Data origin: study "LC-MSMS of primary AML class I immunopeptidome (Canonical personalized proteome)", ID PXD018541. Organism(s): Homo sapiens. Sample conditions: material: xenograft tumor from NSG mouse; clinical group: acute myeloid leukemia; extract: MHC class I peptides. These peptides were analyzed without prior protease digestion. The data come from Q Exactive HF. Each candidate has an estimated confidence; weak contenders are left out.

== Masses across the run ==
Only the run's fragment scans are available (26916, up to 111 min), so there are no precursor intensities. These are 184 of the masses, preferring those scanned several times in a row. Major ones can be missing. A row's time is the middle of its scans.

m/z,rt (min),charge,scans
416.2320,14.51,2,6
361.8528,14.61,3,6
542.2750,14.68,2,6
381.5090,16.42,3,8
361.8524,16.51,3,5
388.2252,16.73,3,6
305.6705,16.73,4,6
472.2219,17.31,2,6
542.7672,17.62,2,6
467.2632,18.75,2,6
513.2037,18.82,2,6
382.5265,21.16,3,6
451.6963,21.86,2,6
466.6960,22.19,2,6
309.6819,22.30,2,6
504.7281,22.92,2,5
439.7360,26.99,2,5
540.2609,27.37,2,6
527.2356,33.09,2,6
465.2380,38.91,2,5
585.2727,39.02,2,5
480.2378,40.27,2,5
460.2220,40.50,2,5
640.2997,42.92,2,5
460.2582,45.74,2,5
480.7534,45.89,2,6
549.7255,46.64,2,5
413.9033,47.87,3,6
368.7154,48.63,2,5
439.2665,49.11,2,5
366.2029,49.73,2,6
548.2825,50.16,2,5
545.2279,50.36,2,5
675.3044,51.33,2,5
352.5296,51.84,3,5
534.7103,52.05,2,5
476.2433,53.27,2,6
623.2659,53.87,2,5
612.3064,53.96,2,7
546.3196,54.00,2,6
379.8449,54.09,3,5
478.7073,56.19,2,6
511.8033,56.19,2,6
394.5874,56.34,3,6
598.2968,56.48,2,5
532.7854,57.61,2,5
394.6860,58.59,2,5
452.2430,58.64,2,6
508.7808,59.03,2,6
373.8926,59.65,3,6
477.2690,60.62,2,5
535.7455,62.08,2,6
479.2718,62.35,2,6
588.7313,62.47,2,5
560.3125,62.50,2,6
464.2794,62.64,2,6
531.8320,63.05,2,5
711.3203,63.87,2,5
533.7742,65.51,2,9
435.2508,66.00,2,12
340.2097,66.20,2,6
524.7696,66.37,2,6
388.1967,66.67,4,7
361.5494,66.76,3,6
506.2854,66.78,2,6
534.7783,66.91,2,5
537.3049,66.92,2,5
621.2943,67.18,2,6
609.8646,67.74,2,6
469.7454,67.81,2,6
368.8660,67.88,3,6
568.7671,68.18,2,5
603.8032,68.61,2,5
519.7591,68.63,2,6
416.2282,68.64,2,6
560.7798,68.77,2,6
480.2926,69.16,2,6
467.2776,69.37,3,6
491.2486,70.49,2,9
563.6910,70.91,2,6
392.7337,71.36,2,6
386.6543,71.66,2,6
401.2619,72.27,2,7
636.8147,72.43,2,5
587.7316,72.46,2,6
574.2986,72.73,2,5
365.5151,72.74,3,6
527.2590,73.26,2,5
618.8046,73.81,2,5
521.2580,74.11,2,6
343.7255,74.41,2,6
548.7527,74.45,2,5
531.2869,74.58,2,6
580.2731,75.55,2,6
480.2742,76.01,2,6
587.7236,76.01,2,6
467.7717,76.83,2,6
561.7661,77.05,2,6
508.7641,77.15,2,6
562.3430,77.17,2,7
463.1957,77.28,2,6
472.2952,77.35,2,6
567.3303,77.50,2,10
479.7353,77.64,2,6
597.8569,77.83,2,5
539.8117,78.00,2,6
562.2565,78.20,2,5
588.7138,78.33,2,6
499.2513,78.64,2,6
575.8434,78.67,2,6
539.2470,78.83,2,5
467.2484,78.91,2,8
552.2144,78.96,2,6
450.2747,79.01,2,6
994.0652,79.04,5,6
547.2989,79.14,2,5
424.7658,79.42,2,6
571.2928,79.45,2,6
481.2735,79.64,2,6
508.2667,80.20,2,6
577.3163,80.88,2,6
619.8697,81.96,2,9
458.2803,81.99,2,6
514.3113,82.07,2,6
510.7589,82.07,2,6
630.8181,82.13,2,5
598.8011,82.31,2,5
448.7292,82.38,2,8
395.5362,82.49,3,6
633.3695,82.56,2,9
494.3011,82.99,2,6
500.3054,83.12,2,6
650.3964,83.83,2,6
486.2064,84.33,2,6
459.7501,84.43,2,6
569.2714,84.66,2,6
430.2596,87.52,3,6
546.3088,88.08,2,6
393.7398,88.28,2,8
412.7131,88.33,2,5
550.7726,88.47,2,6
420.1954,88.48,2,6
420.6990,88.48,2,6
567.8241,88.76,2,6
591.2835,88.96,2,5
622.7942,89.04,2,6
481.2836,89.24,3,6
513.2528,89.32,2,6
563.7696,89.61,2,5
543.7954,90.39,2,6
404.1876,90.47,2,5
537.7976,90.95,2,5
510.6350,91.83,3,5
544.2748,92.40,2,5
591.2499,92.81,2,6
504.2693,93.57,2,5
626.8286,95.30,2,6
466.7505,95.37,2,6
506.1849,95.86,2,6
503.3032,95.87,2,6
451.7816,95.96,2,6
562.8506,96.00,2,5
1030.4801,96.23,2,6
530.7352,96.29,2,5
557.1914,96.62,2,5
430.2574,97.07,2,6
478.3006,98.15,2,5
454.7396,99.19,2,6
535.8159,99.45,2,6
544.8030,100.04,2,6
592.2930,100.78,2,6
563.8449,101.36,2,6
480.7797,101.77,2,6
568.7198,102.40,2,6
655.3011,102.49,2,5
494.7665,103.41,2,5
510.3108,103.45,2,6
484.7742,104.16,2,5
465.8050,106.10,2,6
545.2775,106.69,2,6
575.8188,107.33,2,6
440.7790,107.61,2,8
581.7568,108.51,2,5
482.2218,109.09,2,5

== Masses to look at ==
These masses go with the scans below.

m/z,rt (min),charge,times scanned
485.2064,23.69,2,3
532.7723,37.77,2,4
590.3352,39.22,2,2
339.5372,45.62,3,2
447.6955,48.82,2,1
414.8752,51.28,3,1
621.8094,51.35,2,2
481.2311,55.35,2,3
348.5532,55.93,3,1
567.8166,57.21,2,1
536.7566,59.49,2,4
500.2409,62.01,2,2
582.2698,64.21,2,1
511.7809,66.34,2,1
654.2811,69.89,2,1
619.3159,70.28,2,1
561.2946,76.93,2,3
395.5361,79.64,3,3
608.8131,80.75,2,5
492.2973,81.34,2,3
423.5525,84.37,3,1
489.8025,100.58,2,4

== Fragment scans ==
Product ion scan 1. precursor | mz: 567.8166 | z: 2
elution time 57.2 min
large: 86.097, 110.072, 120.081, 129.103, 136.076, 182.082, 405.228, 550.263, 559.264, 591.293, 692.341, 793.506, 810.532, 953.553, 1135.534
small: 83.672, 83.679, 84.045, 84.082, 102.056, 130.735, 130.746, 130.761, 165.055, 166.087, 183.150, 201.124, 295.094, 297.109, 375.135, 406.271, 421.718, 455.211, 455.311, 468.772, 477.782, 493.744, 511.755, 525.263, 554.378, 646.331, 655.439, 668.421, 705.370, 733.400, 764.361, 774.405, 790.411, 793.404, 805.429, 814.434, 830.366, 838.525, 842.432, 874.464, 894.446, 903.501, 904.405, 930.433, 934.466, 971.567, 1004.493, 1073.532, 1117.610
Candidate: GRIKVNGIDY
Conf.: near certain
Peaks accounted for: 810.532 a(8) | 86.097 imm. L/I | 953.553 b(9) | 136.076 imm. Y | 182.082 y(1) | 84.082 imm. K-NH3 | 297.109 y(2) | 838.525 b(8) | 668.421 b(6) | 554.378 b(5) | 455.311 b(4) | 790.411 y(7)-H2O | 468.772 b(9)-NH3++ | 903.501 y(8)-H2O

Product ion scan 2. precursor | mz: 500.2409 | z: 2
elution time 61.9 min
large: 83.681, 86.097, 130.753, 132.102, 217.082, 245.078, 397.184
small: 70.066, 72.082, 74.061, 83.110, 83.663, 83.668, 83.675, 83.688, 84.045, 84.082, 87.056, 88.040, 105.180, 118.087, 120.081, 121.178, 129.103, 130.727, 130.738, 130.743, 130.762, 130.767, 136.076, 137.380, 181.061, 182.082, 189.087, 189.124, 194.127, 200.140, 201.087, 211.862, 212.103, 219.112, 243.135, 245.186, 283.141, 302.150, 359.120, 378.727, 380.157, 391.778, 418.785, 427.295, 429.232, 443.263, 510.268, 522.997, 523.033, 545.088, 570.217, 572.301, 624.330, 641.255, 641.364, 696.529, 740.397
Candidate: DENPNANLL
Conf.: near certain
Peaks accounted for: 86.097 imm. L/I | 132.102 y(1) | 217.082 a(2) | 397.184 internal NPNA | 245.078 b(2) | 87.056 imm. N | 70.066 imm. P | 510.268 internal PNANL | 641.255 b(6) | 359.120 b(3) | 245.186 y(2) | 570.217 b(5) | 641.364 y(6) | 283.141 internal PNA | 88.040 a(1) | 84.045 imm. E-H2O

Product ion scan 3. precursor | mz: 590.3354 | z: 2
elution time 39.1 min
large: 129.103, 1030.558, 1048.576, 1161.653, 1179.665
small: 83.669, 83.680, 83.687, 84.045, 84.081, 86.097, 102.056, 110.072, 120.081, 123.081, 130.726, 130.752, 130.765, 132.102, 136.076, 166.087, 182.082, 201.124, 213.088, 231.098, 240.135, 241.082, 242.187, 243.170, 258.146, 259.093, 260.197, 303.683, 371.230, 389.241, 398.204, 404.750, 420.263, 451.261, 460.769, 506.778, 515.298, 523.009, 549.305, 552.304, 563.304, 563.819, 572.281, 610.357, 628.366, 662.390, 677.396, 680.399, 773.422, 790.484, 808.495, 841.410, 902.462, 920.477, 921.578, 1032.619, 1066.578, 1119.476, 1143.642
Candidate: EEIKKYEKL
Conf.: near certain
Peaks accounted for: 1179.665 precursor | 1030.558 b(8)-H2O | 1048.576 b(8) | 921.578 y(7) | 808.495 y(6) | 680.399 y(5) | 259.093 b(2) | 790.484 y(6)-H2O | 260.197 y(2) | 902.462 b(7)-H2O | 86.097 imm. L/I | 920.477 b(7) | 84.081 imm. K-NH3 | 549.305 internal KKYE | 231.098 a(2) | 552.304 y(4) | 241.082 b(2)-H2O | 1032.619 y(8)-H2O | 136.076 imm. Y | 662.390 y(5)-H2O | 240.135 internal EK-H2O | 773.422 b(6)-H2O | 242.187 y(2)-H2O | 102.056 a(1) | 610.357 b(5)-H2O | 404.750 y(6)++ | 84.045 imm. E-H2O | 389.241 y(3) | 258.146 internal EK | 132.102 y(1) | 420.263 internal KKY | 628.366 b(5) | 243.170 y(2)-NH3 | 371.230 y(3)-H2O

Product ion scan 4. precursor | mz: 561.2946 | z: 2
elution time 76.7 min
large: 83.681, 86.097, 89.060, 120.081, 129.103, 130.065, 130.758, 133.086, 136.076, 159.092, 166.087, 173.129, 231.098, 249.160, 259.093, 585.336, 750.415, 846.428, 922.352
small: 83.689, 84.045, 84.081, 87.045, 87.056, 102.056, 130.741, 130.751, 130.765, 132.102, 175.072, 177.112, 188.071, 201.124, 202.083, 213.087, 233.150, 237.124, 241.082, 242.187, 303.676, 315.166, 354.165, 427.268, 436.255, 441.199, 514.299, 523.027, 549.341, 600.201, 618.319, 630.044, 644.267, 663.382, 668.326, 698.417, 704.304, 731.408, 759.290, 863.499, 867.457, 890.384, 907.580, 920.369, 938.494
Candidate: EEISNLKAAF
Conf.: near certain
Peaks accounted for: 86.097 imm. L/I | 120.081 imm. F | 166.087 y(1) | 750.415 y(7) | 259.093 b(2) | 231.098 a(2) | 436.255 y(4) | 668.326 b(6)-H2O | 241.082 b(2)-H2O | 84.081 imm. K-NH3 | 663.382 y(6) | 237.124 y(2) | 549.341 y(5) | 354.165 b(3)-H2O | 863.499 y(8) | 315.166 internal ISN | 84.045 imm. E-H2O | 938.494 b(9)-H2O | 867.457 b(8)-H2O | 102.056 a(1) | 441.199 b(4)-H2O | 427.268 internal NLKA | 87.056 imm. N

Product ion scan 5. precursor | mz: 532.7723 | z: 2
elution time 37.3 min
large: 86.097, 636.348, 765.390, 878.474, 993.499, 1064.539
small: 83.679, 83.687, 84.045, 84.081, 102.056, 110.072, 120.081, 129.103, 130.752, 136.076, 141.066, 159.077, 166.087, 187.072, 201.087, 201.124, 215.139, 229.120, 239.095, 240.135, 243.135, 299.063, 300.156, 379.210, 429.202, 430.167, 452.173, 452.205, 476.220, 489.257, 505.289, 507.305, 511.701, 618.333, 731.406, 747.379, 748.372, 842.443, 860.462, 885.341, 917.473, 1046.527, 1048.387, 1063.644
Candidate: ADIEEKRGF
Conf.: near certain
Peaks accounted for: 1064.539 precursor | 878.474 y(7) | 765.390 y(6) | 86.097 imm. L/I | 636.348 y(5) | 993.499 y(8) | 507.305 y(4) | 747.379 y(6)-H2O | 187.072 b(2) | 201.124 internal DI-CO | 300.156 b(3) | 379.210 y(3) | 842.443 b(7) | 243.135 internal IE | 159.077 a(2) | 120.081 imm. F | 215.139 internal IE-CO | 84.081 imm. K-NH3 | 429.202 b(4) | 84.045 imm. E-H2O | 860.462 y(7)-H2O | 102.056 imm. E | 618.333 y(5)-H2O | 229.120 internal DI | 166.087 y(1)

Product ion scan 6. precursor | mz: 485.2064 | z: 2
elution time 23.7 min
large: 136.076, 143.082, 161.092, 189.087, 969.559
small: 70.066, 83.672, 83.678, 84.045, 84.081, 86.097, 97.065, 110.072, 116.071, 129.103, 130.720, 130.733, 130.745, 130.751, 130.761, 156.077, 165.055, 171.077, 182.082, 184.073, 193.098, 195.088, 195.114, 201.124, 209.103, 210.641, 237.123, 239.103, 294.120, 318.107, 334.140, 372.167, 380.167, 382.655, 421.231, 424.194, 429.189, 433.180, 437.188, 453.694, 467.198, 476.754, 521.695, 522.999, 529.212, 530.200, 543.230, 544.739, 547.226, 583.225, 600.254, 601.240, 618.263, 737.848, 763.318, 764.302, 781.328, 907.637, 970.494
Candidate: STYAHGNGY
Conf.: near certain
Peaks accounted for: 136.076 imm. Y | 161.092 a(2) | 189.087 b(2) | 781.328 y(7) | 547.226 y(5) | 182.082 y(1) | 372.167 internal YAH | 110.072 imm. H | 239.103 y(2) | 764.302 y(7)-NH3 | 530.200 y(5)-NH3 | 618.263 y(6) | 601.240 y(6)-NH3 | 380.167 internal AHGN | 433.180 y(8)-NH3++ | 334.140 b(3)-H2O | 382.655 y(7)-NH3++ | 429.189 internal YAHG | 171.077 b(2)-H2O

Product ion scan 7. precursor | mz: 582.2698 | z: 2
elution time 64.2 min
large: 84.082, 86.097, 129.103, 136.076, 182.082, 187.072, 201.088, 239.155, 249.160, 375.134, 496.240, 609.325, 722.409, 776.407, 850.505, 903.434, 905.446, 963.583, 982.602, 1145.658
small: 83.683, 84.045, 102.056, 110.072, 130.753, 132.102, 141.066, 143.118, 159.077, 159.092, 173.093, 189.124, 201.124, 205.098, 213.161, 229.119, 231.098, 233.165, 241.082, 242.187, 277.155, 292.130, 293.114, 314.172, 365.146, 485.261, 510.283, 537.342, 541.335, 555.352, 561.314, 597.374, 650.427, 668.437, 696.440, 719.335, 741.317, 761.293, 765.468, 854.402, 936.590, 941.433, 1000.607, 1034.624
Candidate: EEESQRLSW
Conf.: near certain
Peaks accounted for: 86.097 imm. L/I | 776.407 y(6) | 905.446 y(7) | 205.098 y(1) | 102.056 a(1) | 941.433 b(8)-H2O | 84.045 imm. E-H2O | 241.082 b(2)-H2O | 741.317 b(6)-H2O | 159.092 imm. W | 292.130 y(2) | 854.402 b(7)-H2O | 231.098 a(2) | 561.314 y(4)
Apparently also in the isolation window: EAIKILKGEY, 2+, precursor 582.34. Ions: 182.082 y(1) | 201.088 b(2) | 314.172 b(3) | 496.240 y(4) | 555.352 b(5) | 609.325 y(5) | 668.437 b(6) | 722.409 y(6) | 850.505 y(7) | 963.583 y(8) | 1034.624 y(9)

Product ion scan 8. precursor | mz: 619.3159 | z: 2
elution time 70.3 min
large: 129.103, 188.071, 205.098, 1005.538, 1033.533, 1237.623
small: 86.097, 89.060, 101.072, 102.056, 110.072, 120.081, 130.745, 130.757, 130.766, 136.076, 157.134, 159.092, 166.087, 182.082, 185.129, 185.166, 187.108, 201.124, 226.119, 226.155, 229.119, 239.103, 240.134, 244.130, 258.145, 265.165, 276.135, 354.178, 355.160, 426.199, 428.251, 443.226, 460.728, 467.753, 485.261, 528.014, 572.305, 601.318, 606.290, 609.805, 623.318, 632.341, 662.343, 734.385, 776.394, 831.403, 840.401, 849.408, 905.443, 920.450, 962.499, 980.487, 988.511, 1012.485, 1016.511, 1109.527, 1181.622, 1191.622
Candidate: KENAYKDLAW
Conf.: near certain
Peaks accounted for: 1237.623 precursor | 1033.533 b(9) | 1005.538 a(9) | 205.098 y(1) | 86.097 imm. L/I | 276.135 y(2) | 240.134 b(2)-H2O | 136.076 imm. Y | 962.499 b(8) | 980.487 y(8) | 159.092 imm. W | 606.290 b(5) | 1109.527 y(9) | 831.403 b(7)-H2O | 428.251 internal KDLA | 734.385 b(6) | 849.408 b(7) | 632.341 y(5) | 426.199 b(4)-NH3 | 443.226 b(4) | 258.145 b(2) | 355.160 b(3)-NH3 | 102.056 imm. E | 1016.511 b(9)-NH3 | 354.178 b(3)-H2O

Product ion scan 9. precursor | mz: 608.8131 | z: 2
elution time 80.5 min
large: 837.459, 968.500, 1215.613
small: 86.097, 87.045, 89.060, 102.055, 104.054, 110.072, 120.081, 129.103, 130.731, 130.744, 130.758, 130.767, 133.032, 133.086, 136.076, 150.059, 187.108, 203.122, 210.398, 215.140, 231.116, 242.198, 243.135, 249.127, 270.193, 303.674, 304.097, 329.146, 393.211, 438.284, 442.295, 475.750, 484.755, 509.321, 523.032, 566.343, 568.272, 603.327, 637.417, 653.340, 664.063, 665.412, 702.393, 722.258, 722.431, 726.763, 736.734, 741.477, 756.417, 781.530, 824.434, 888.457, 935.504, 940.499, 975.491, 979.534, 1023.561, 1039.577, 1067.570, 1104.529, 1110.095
Candidate: RLPAAGVGDMVM
Conf.: near certain
Peaks accounted for: 837.459 b(9) | 968.500 b(10) | 665.412 b(7) | 1067.570 b(11) | 104.054 imm. M | 566.343 b(6) | 150.059 y(1) | 1039.577 a(11) | 249.127 y(2) | 86.097 imm. L/I | 509.321 b(5) | 637.417 a(7) | 329.146 internal GVGD | 438.284 b(4) | 270.193 b(2) | 304.097 internal GDM | 231.116 y(2)-H2O | 242.198 a(2) | 722.431 b(8) | 484.755 b(10)++ | 475.750 b(10)-H2O++

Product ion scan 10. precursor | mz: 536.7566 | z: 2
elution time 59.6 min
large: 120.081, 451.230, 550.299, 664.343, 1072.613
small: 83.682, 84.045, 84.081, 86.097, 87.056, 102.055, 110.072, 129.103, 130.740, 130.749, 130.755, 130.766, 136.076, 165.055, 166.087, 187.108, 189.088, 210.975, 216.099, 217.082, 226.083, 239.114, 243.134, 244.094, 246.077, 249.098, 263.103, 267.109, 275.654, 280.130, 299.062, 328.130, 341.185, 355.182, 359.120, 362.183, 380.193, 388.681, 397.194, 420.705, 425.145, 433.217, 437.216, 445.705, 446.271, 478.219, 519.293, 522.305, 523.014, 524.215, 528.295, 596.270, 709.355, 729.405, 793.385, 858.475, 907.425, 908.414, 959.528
Candidate: HEIAVNENF
Conf.: near certain
Peaks accounted for: 451.230 b(4) | 120.081 imm. F | 550.299 b(5) | 664.343 b(6) | 793.385 b(7) | 166.087 y(1) | 102.055 imm. E | 110.072 imm. H | 267.109 b(2) | 380.193 b(3) | 87.056 imm. N | 244.094 internal NE | 86.097 imm. L/I | 84.045 imm. E-H2O | 280.130 y(2) | 263.103 y(2)-NH3 | 397.194 b(7)++ | 362.183 b(3)-H2O | 522.305 a(5) | 226.083 internal NE-H2O | 216.099 internal NE-CO | 907.425 b(8) | 243.134 internal EI | 249.098 b(2)-H2O | 433.217 b(4)-H2O | 445.705 b(8)-NH3++ | 388.681 b(7)-NH3++ | 239.114 a(2) | 275.654 b(5)++

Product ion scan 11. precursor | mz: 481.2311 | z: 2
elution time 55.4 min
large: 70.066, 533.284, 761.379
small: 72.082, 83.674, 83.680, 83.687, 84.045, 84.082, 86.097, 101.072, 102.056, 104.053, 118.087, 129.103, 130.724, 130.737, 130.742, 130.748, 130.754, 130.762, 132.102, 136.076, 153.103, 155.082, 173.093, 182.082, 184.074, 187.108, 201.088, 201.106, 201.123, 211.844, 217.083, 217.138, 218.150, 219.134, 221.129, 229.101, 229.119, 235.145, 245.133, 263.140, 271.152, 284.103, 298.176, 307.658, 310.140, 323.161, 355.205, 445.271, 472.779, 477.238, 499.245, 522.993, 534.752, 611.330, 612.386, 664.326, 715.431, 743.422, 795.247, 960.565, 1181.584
Candidate: AEPMGGRPF
Conf.: near certain
Peaks accounted for: 761.379 y(7) | 533.284 y(5) | 70.066 imm. P | 664.326 y(6) | 201.106 internal PM-CO | 173.093 a(2) | 201.088 b(2) | 229.101 internal PM | 102.056 imm. E | 104.053 imm. M | 263.140 y(2) | 271.152 internal GGR | 84.045 imm. E-H2O | 499.245 internal PMGGR

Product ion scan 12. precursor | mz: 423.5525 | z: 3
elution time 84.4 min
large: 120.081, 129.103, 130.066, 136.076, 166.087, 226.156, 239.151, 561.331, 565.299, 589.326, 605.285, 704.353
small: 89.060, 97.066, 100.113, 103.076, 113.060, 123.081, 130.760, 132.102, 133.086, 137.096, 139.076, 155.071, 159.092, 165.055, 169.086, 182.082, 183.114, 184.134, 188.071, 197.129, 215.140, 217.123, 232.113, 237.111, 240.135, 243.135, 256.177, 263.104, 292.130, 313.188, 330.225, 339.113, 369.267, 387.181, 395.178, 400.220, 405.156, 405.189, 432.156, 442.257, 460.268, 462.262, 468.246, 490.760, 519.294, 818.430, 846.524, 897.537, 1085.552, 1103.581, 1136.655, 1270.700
Candidate: VRWFDPKSSF
Conf.: near certain
Peaks accounted for: 120.081 imm. F | 565.299 y(5) | 561.331 a(4) | 704.353 b(5) | 166.087 y(1) | 226.156 internal PK | 239.151 b(2)-NH3 | 589.326 b(4) | 605.285 internal RWFD | 256.177 b(2) | 442.257 b(3) | 159.092 imm. W | 468.246 y(4) | 313.188 internal PKS | 400.220 internal PKSS | 263.104 internal FD | 1085.552 b(9)-H2O

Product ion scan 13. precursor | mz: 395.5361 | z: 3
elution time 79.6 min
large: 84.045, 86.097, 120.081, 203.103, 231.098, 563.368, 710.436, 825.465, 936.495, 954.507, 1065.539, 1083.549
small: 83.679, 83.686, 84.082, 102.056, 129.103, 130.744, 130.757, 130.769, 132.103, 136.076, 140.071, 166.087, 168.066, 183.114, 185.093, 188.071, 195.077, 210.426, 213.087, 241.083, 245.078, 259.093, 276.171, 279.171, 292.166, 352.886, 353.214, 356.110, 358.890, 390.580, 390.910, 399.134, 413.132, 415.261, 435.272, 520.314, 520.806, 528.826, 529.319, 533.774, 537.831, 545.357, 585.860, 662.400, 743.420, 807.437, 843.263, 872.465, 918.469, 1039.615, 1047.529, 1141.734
Candidate: TEEDFKRLF
Conf.: toss-up
Next best: TEDEFKRLF, toss-up
Fragments explained for the first candidate: 710.436 y(5) | 1065.539 y(8)-H2O | 1083.549 y(8) | 936.495 y(7)-H2O | 954.507 y(7) | 120.081 imm. F | 563.368 y(4) | 825.465 y(6) | 203.103 a(2) | 231.098 b(2) | 86.097 imm. L/I | 84.045 imm. E-H2O | 435.272 y(3) | 166.087 y(1) | 102.056 imm. E | 213.087 b(2)-H2O | 241.083 internal EE-H2O | 84.082 imm. K-NH3 | 259.093 internal EE | 279.171 y(2) | 245.078 internal ED | 545.357 y(4)-H2O | 276.171 internal FK

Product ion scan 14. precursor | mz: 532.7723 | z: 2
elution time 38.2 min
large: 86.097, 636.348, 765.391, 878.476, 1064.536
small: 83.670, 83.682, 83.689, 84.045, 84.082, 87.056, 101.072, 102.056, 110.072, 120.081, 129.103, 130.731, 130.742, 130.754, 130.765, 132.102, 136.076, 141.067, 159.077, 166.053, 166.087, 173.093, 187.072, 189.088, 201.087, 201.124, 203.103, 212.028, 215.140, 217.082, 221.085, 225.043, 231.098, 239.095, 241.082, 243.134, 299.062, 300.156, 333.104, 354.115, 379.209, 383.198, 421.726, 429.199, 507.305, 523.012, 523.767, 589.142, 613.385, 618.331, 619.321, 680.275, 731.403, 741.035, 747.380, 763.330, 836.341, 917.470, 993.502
Same precursor as scan 5. The peaks in common include that scan's b(4), y(1), y(3), y(4), y(5), y(6), y(7) and y(8).
Candidate: ADIEEKRGF
Conf.: near certain
Peaks accounted for: 1064.536 precursor | 878.476 y(7) | 86.097 imm. L/I | 765.391 y(6) | 636.348 y(5) | 993.502 y(8) | 747.380 y(6)-H2O | 507.305 y(4) | 120.081 imm. F | 187.072 b(2) | 84.082 imm. K-NH3 | 159.077 a(2) | 215.140 internal IE-CO | 84.045 imm. E-H2O | 379.209 y(3) | 243.134 internal IE | 383.198 y(6)++ | 300.156 b(3) | 421.726 b(7)++ | 102.056 imm. E | 166.087 y(1) | 523.767 precursor-H2O++ | 429.199 b(4) | 618.331 y(5)-H2O | 619.321 y(5)-NH3

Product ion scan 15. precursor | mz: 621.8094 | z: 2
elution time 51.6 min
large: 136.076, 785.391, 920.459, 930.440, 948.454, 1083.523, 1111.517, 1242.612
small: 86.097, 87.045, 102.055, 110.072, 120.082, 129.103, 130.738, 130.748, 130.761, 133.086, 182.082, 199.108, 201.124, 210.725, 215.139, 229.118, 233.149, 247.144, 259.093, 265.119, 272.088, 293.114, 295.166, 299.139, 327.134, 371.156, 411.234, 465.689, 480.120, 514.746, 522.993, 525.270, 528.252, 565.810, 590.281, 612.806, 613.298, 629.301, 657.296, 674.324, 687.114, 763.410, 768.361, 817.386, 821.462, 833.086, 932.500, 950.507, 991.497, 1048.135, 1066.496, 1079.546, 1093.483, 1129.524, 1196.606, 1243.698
Candidate: REQNEKYYL
Conf.: near certain
Peaks accounted for: 1242.612 precursor | 948.454 b(7) | 930.440 b(7)-H2O | 1083.523 a(8) | 1111.517 b(8) | 785.391 b(6) | 136.076 imm. Y | 920.459 a(7) | 657.296 b(5) | 295.166 y(2) | 86.097 imm. L/I | 528.252 b(4) | 613.298 precursor-NH3++ | 768.361 b(6)-NH3 | 629.301 a(5) | 102.055 imm. E | 612.806 precursor-H2O++

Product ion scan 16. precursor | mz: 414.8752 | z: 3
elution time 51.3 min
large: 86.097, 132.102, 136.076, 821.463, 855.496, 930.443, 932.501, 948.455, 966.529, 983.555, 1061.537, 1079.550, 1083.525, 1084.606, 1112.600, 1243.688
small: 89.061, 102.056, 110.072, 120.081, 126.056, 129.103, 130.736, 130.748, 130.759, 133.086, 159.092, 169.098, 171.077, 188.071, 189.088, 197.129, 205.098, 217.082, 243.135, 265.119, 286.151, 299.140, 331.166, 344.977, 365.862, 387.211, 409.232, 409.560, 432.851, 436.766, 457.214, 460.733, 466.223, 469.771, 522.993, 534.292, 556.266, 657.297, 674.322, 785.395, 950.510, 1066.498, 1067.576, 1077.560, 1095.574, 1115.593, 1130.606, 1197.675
The same neutral mass as scan 15, at another charge and at about the same time. Shared peaks include scan 15's b(5), b(6) and b(7).
Candidate: REQNEKYYL
Conf.: near certain
Peaks accounted for: 136.076 imm. Y | 86.097 imm. L/I | 132.102 y(1) | 930.443 b(7)-H2O | 948.455 b(7) | 102.056 imm. E | 785.395 b(6) | 657.297 b(5) | 466.223 b(7)-NH3++ | 556.266 b(8)++ | 286.151 b(2)

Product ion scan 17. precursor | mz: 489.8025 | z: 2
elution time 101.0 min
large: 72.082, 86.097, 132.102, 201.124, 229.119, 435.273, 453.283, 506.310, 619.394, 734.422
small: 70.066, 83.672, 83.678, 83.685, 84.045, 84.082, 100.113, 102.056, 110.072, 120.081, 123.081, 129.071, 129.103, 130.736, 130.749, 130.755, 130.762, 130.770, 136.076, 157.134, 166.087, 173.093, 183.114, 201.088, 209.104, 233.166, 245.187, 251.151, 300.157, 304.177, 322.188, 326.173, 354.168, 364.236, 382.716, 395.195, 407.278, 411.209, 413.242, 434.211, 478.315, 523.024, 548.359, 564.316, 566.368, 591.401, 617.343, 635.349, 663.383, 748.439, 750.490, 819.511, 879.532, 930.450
Candidate: VEALIHAIL
Conf.: near certain
Peaks accounted for: 72.082 imm. V | 86.097 imm. L/I | 201.124 a(2) | 229.119 b(2) | 435.273 y(4)-H2O | 734.422 b(7) | 453.283 y(4) | 132.102 y(1) | 663.383 b(6) | 322.188 internal IHA | 750.490 y(7) | 300.157 b(3) | 209.104 internal HA | 110.072 imm. H | 102.056 imm. E | 566.368 y(5) | 84.045 imm. E-H2O | 413.242 b(4) | 879.532 y(8) | 173.093 internal EA-CO | 364.236 internal LIH | 245.187 y(2) | 201.088 internal EA | 251.151 internal IH

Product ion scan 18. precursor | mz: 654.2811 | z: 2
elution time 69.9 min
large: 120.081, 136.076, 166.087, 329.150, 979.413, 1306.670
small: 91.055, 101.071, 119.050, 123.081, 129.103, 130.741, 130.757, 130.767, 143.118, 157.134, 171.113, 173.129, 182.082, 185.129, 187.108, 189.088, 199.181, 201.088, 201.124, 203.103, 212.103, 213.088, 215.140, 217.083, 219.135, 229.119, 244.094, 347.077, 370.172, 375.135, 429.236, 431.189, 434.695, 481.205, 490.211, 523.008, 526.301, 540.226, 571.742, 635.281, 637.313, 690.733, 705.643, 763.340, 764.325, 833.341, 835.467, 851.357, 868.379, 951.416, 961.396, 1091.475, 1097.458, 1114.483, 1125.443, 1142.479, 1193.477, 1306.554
Candidate: SEFRDESQYF
Conf.: near certain
Peaks accounted for: 979.413 b(8) | 136.076 imm. Y | 166.087 y(1) | 120.081 imm. F | 329.150 y(2) | 951.416 a(8) | 1142.479 b(9) | 1114.483 a(9) | 764.325 b(6) | 851.357 b(7) | 217.083 b(2) | 833.341 b(7)-H2O | 189.088 a(2) | 635.281 b(5) | 101.071 imm. Q | 961.396 b(8)-H2O | 481.205 b(8)-H2O++ | 490.211 b(8)++ | 1125.443 b(9)-NH3 | 571.742 b(9)++ | 1091.475 y(8)

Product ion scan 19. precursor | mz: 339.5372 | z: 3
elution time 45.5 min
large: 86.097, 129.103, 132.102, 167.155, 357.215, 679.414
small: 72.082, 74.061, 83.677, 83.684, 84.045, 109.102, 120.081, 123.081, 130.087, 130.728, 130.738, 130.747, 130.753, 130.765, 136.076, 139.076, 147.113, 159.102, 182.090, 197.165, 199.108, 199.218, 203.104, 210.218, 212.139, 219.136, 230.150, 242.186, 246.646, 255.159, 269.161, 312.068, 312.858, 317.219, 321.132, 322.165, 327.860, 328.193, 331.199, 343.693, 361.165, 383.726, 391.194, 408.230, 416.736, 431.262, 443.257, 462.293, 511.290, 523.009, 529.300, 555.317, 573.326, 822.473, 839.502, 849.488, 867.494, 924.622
Candidate: KLDPTKTTL
Conf.: very likely
Peaks accounted for: 86.097 imm. L/I | 132.102 y(1) | 357.215 b(3) | 74.061 imm. T | 462.293 y(4) | 867.494 b(8)-H2O | 383.726 b(7)-H2O++ | 555.317 b(5) | 242.186 b(2) | 529.300 internal PTKTT | 443.257 b(8)++ | 331.199 internal TKT

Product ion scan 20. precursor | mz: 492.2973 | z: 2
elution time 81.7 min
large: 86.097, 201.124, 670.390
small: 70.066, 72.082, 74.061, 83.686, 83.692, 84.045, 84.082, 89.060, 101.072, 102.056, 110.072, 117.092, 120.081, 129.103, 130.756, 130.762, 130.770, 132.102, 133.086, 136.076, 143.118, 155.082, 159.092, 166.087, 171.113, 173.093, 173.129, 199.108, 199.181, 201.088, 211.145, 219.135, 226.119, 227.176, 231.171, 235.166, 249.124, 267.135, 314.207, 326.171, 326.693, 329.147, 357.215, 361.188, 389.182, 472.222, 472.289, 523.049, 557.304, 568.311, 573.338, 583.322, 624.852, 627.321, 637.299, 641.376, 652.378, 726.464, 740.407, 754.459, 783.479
Candidate: no confident match

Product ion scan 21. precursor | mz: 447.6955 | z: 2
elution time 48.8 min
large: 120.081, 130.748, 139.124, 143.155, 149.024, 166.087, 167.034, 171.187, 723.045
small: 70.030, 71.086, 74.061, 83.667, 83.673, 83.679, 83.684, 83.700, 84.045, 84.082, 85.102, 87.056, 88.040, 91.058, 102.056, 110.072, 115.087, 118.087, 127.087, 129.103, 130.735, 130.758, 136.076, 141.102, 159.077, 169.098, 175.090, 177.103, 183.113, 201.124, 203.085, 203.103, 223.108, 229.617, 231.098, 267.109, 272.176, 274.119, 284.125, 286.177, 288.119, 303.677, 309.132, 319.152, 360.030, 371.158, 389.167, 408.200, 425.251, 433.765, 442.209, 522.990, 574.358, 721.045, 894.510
Candidate: TEGTPADGF
Conf.: very likely
Peaks accounted for: 120.081 imm. F | 166.087 y(1) | 223.108 y(2) | 231.098 b(2) | 102.056 imm. E | 84.045 imm. E-H2O | 389.167 b(4) | 88.040 imm. D | 203.103 a(2) | 288.119 b(3) | 74.061 a(1) | 371.158 b(4)-H2O

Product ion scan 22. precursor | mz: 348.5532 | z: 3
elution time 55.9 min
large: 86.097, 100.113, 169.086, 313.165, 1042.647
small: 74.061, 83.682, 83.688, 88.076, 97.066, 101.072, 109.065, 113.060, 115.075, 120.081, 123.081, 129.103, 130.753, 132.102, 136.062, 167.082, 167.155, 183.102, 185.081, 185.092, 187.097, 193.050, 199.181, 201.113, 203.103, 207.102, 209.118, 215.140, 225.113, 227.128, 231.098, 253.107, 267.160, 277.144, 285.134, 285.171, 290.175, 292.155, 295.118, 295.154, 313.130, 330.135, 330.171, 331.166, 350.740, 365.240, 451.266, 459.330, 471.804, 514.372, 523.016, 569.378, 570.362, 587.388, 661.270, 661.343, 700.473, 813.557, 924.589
Candidate: TELIQKAKL
Conf.: near certain
Peaks accounted for: 86.097 imm. L/I | 924.589 y(8)-H2O | 813.557 y(7) | 74.061 a(1) | 203.103 a(2) | 132.102 y(1) | 587.388 y(5) | 570.362 y(5)-NH3 | 700.473 y(6) | 231.098 b(2) | 101.072 imm. Q | 350.740 y(6)++ | 459.330 y(4) | 471.804 y(8)++

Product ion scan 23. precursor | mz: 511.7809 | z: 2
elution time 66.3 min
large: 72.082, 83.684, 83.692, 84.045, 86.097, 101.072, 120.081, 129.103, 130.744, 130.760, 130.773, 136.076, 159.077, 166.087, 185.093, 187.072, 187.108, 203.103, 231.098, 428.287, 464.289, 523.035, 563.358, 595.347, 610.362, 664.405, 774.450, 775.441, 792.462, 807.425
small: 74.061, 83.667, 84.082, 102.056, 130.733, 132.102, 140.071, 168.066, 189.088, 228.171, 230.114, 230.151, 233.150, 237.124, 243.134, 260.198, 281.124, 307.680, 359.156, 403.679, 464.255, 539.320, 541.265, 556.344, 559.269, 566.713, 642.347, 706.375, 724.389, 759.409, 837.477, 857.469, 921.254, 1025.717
Candidate: TEQTVKVAF
Conf.: near certain
Peaks accounted for: 166.087 y(1) | 203.103 a(2) | 120.081 imm. F | 231.098 b(2) | 774.450 y(7)-H2O | 464.289 y(4) | 84.045 imm. E-H2O | 664.405 y(6) | 72.082 imm. V | 101.072 imm. Q | 428.287 internal TVKV | 792.462 y(7) | 775.441 y(7)-NH3 | 563.358 y(5) | 84.082 imm. K-NH3 | 237.124 y(2) | 541.265 b(5)-H2O | 359.156 b(3) | 857.469 b(8) | 74.061 a(1) | 102.056 imm. E | 559.269 b(5)

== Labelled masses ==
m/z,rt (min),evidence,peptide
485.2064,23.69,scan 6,STYAHGNGY
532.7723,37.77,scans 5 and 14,ADIEEKRGF
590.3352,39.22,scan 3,EEIKKYEKL
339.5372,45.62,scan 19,KLDPTKTTL
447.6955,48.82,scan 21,TEGTPADGF
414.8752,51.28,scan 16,REQNEKYYL
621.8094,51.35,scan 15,REQNEKYYL
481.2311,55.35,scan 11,AEPMGGRPF
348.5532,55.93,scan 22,TELIQKAKL
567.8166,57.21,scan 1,GRIKVNGIDY
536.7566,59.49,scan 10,HEIAVNENF
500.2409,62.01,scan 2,DENPNANLL
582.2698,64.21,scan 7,EEESQRLSW
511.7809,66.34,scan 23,TEQTVKVAF
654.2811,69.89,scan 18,SEFRDESQYF
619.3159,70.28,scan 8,KENAYKDLAW
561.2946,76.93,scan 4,EEISNLKAAF
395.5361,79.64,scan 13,TEEDFKRLF (uncertain)
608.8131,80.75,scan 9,RLPAAGVGDMVM
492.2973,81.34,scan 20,no label
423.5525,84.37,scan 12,VRWFDPKSSF
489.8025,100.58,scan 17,VEALIHAIL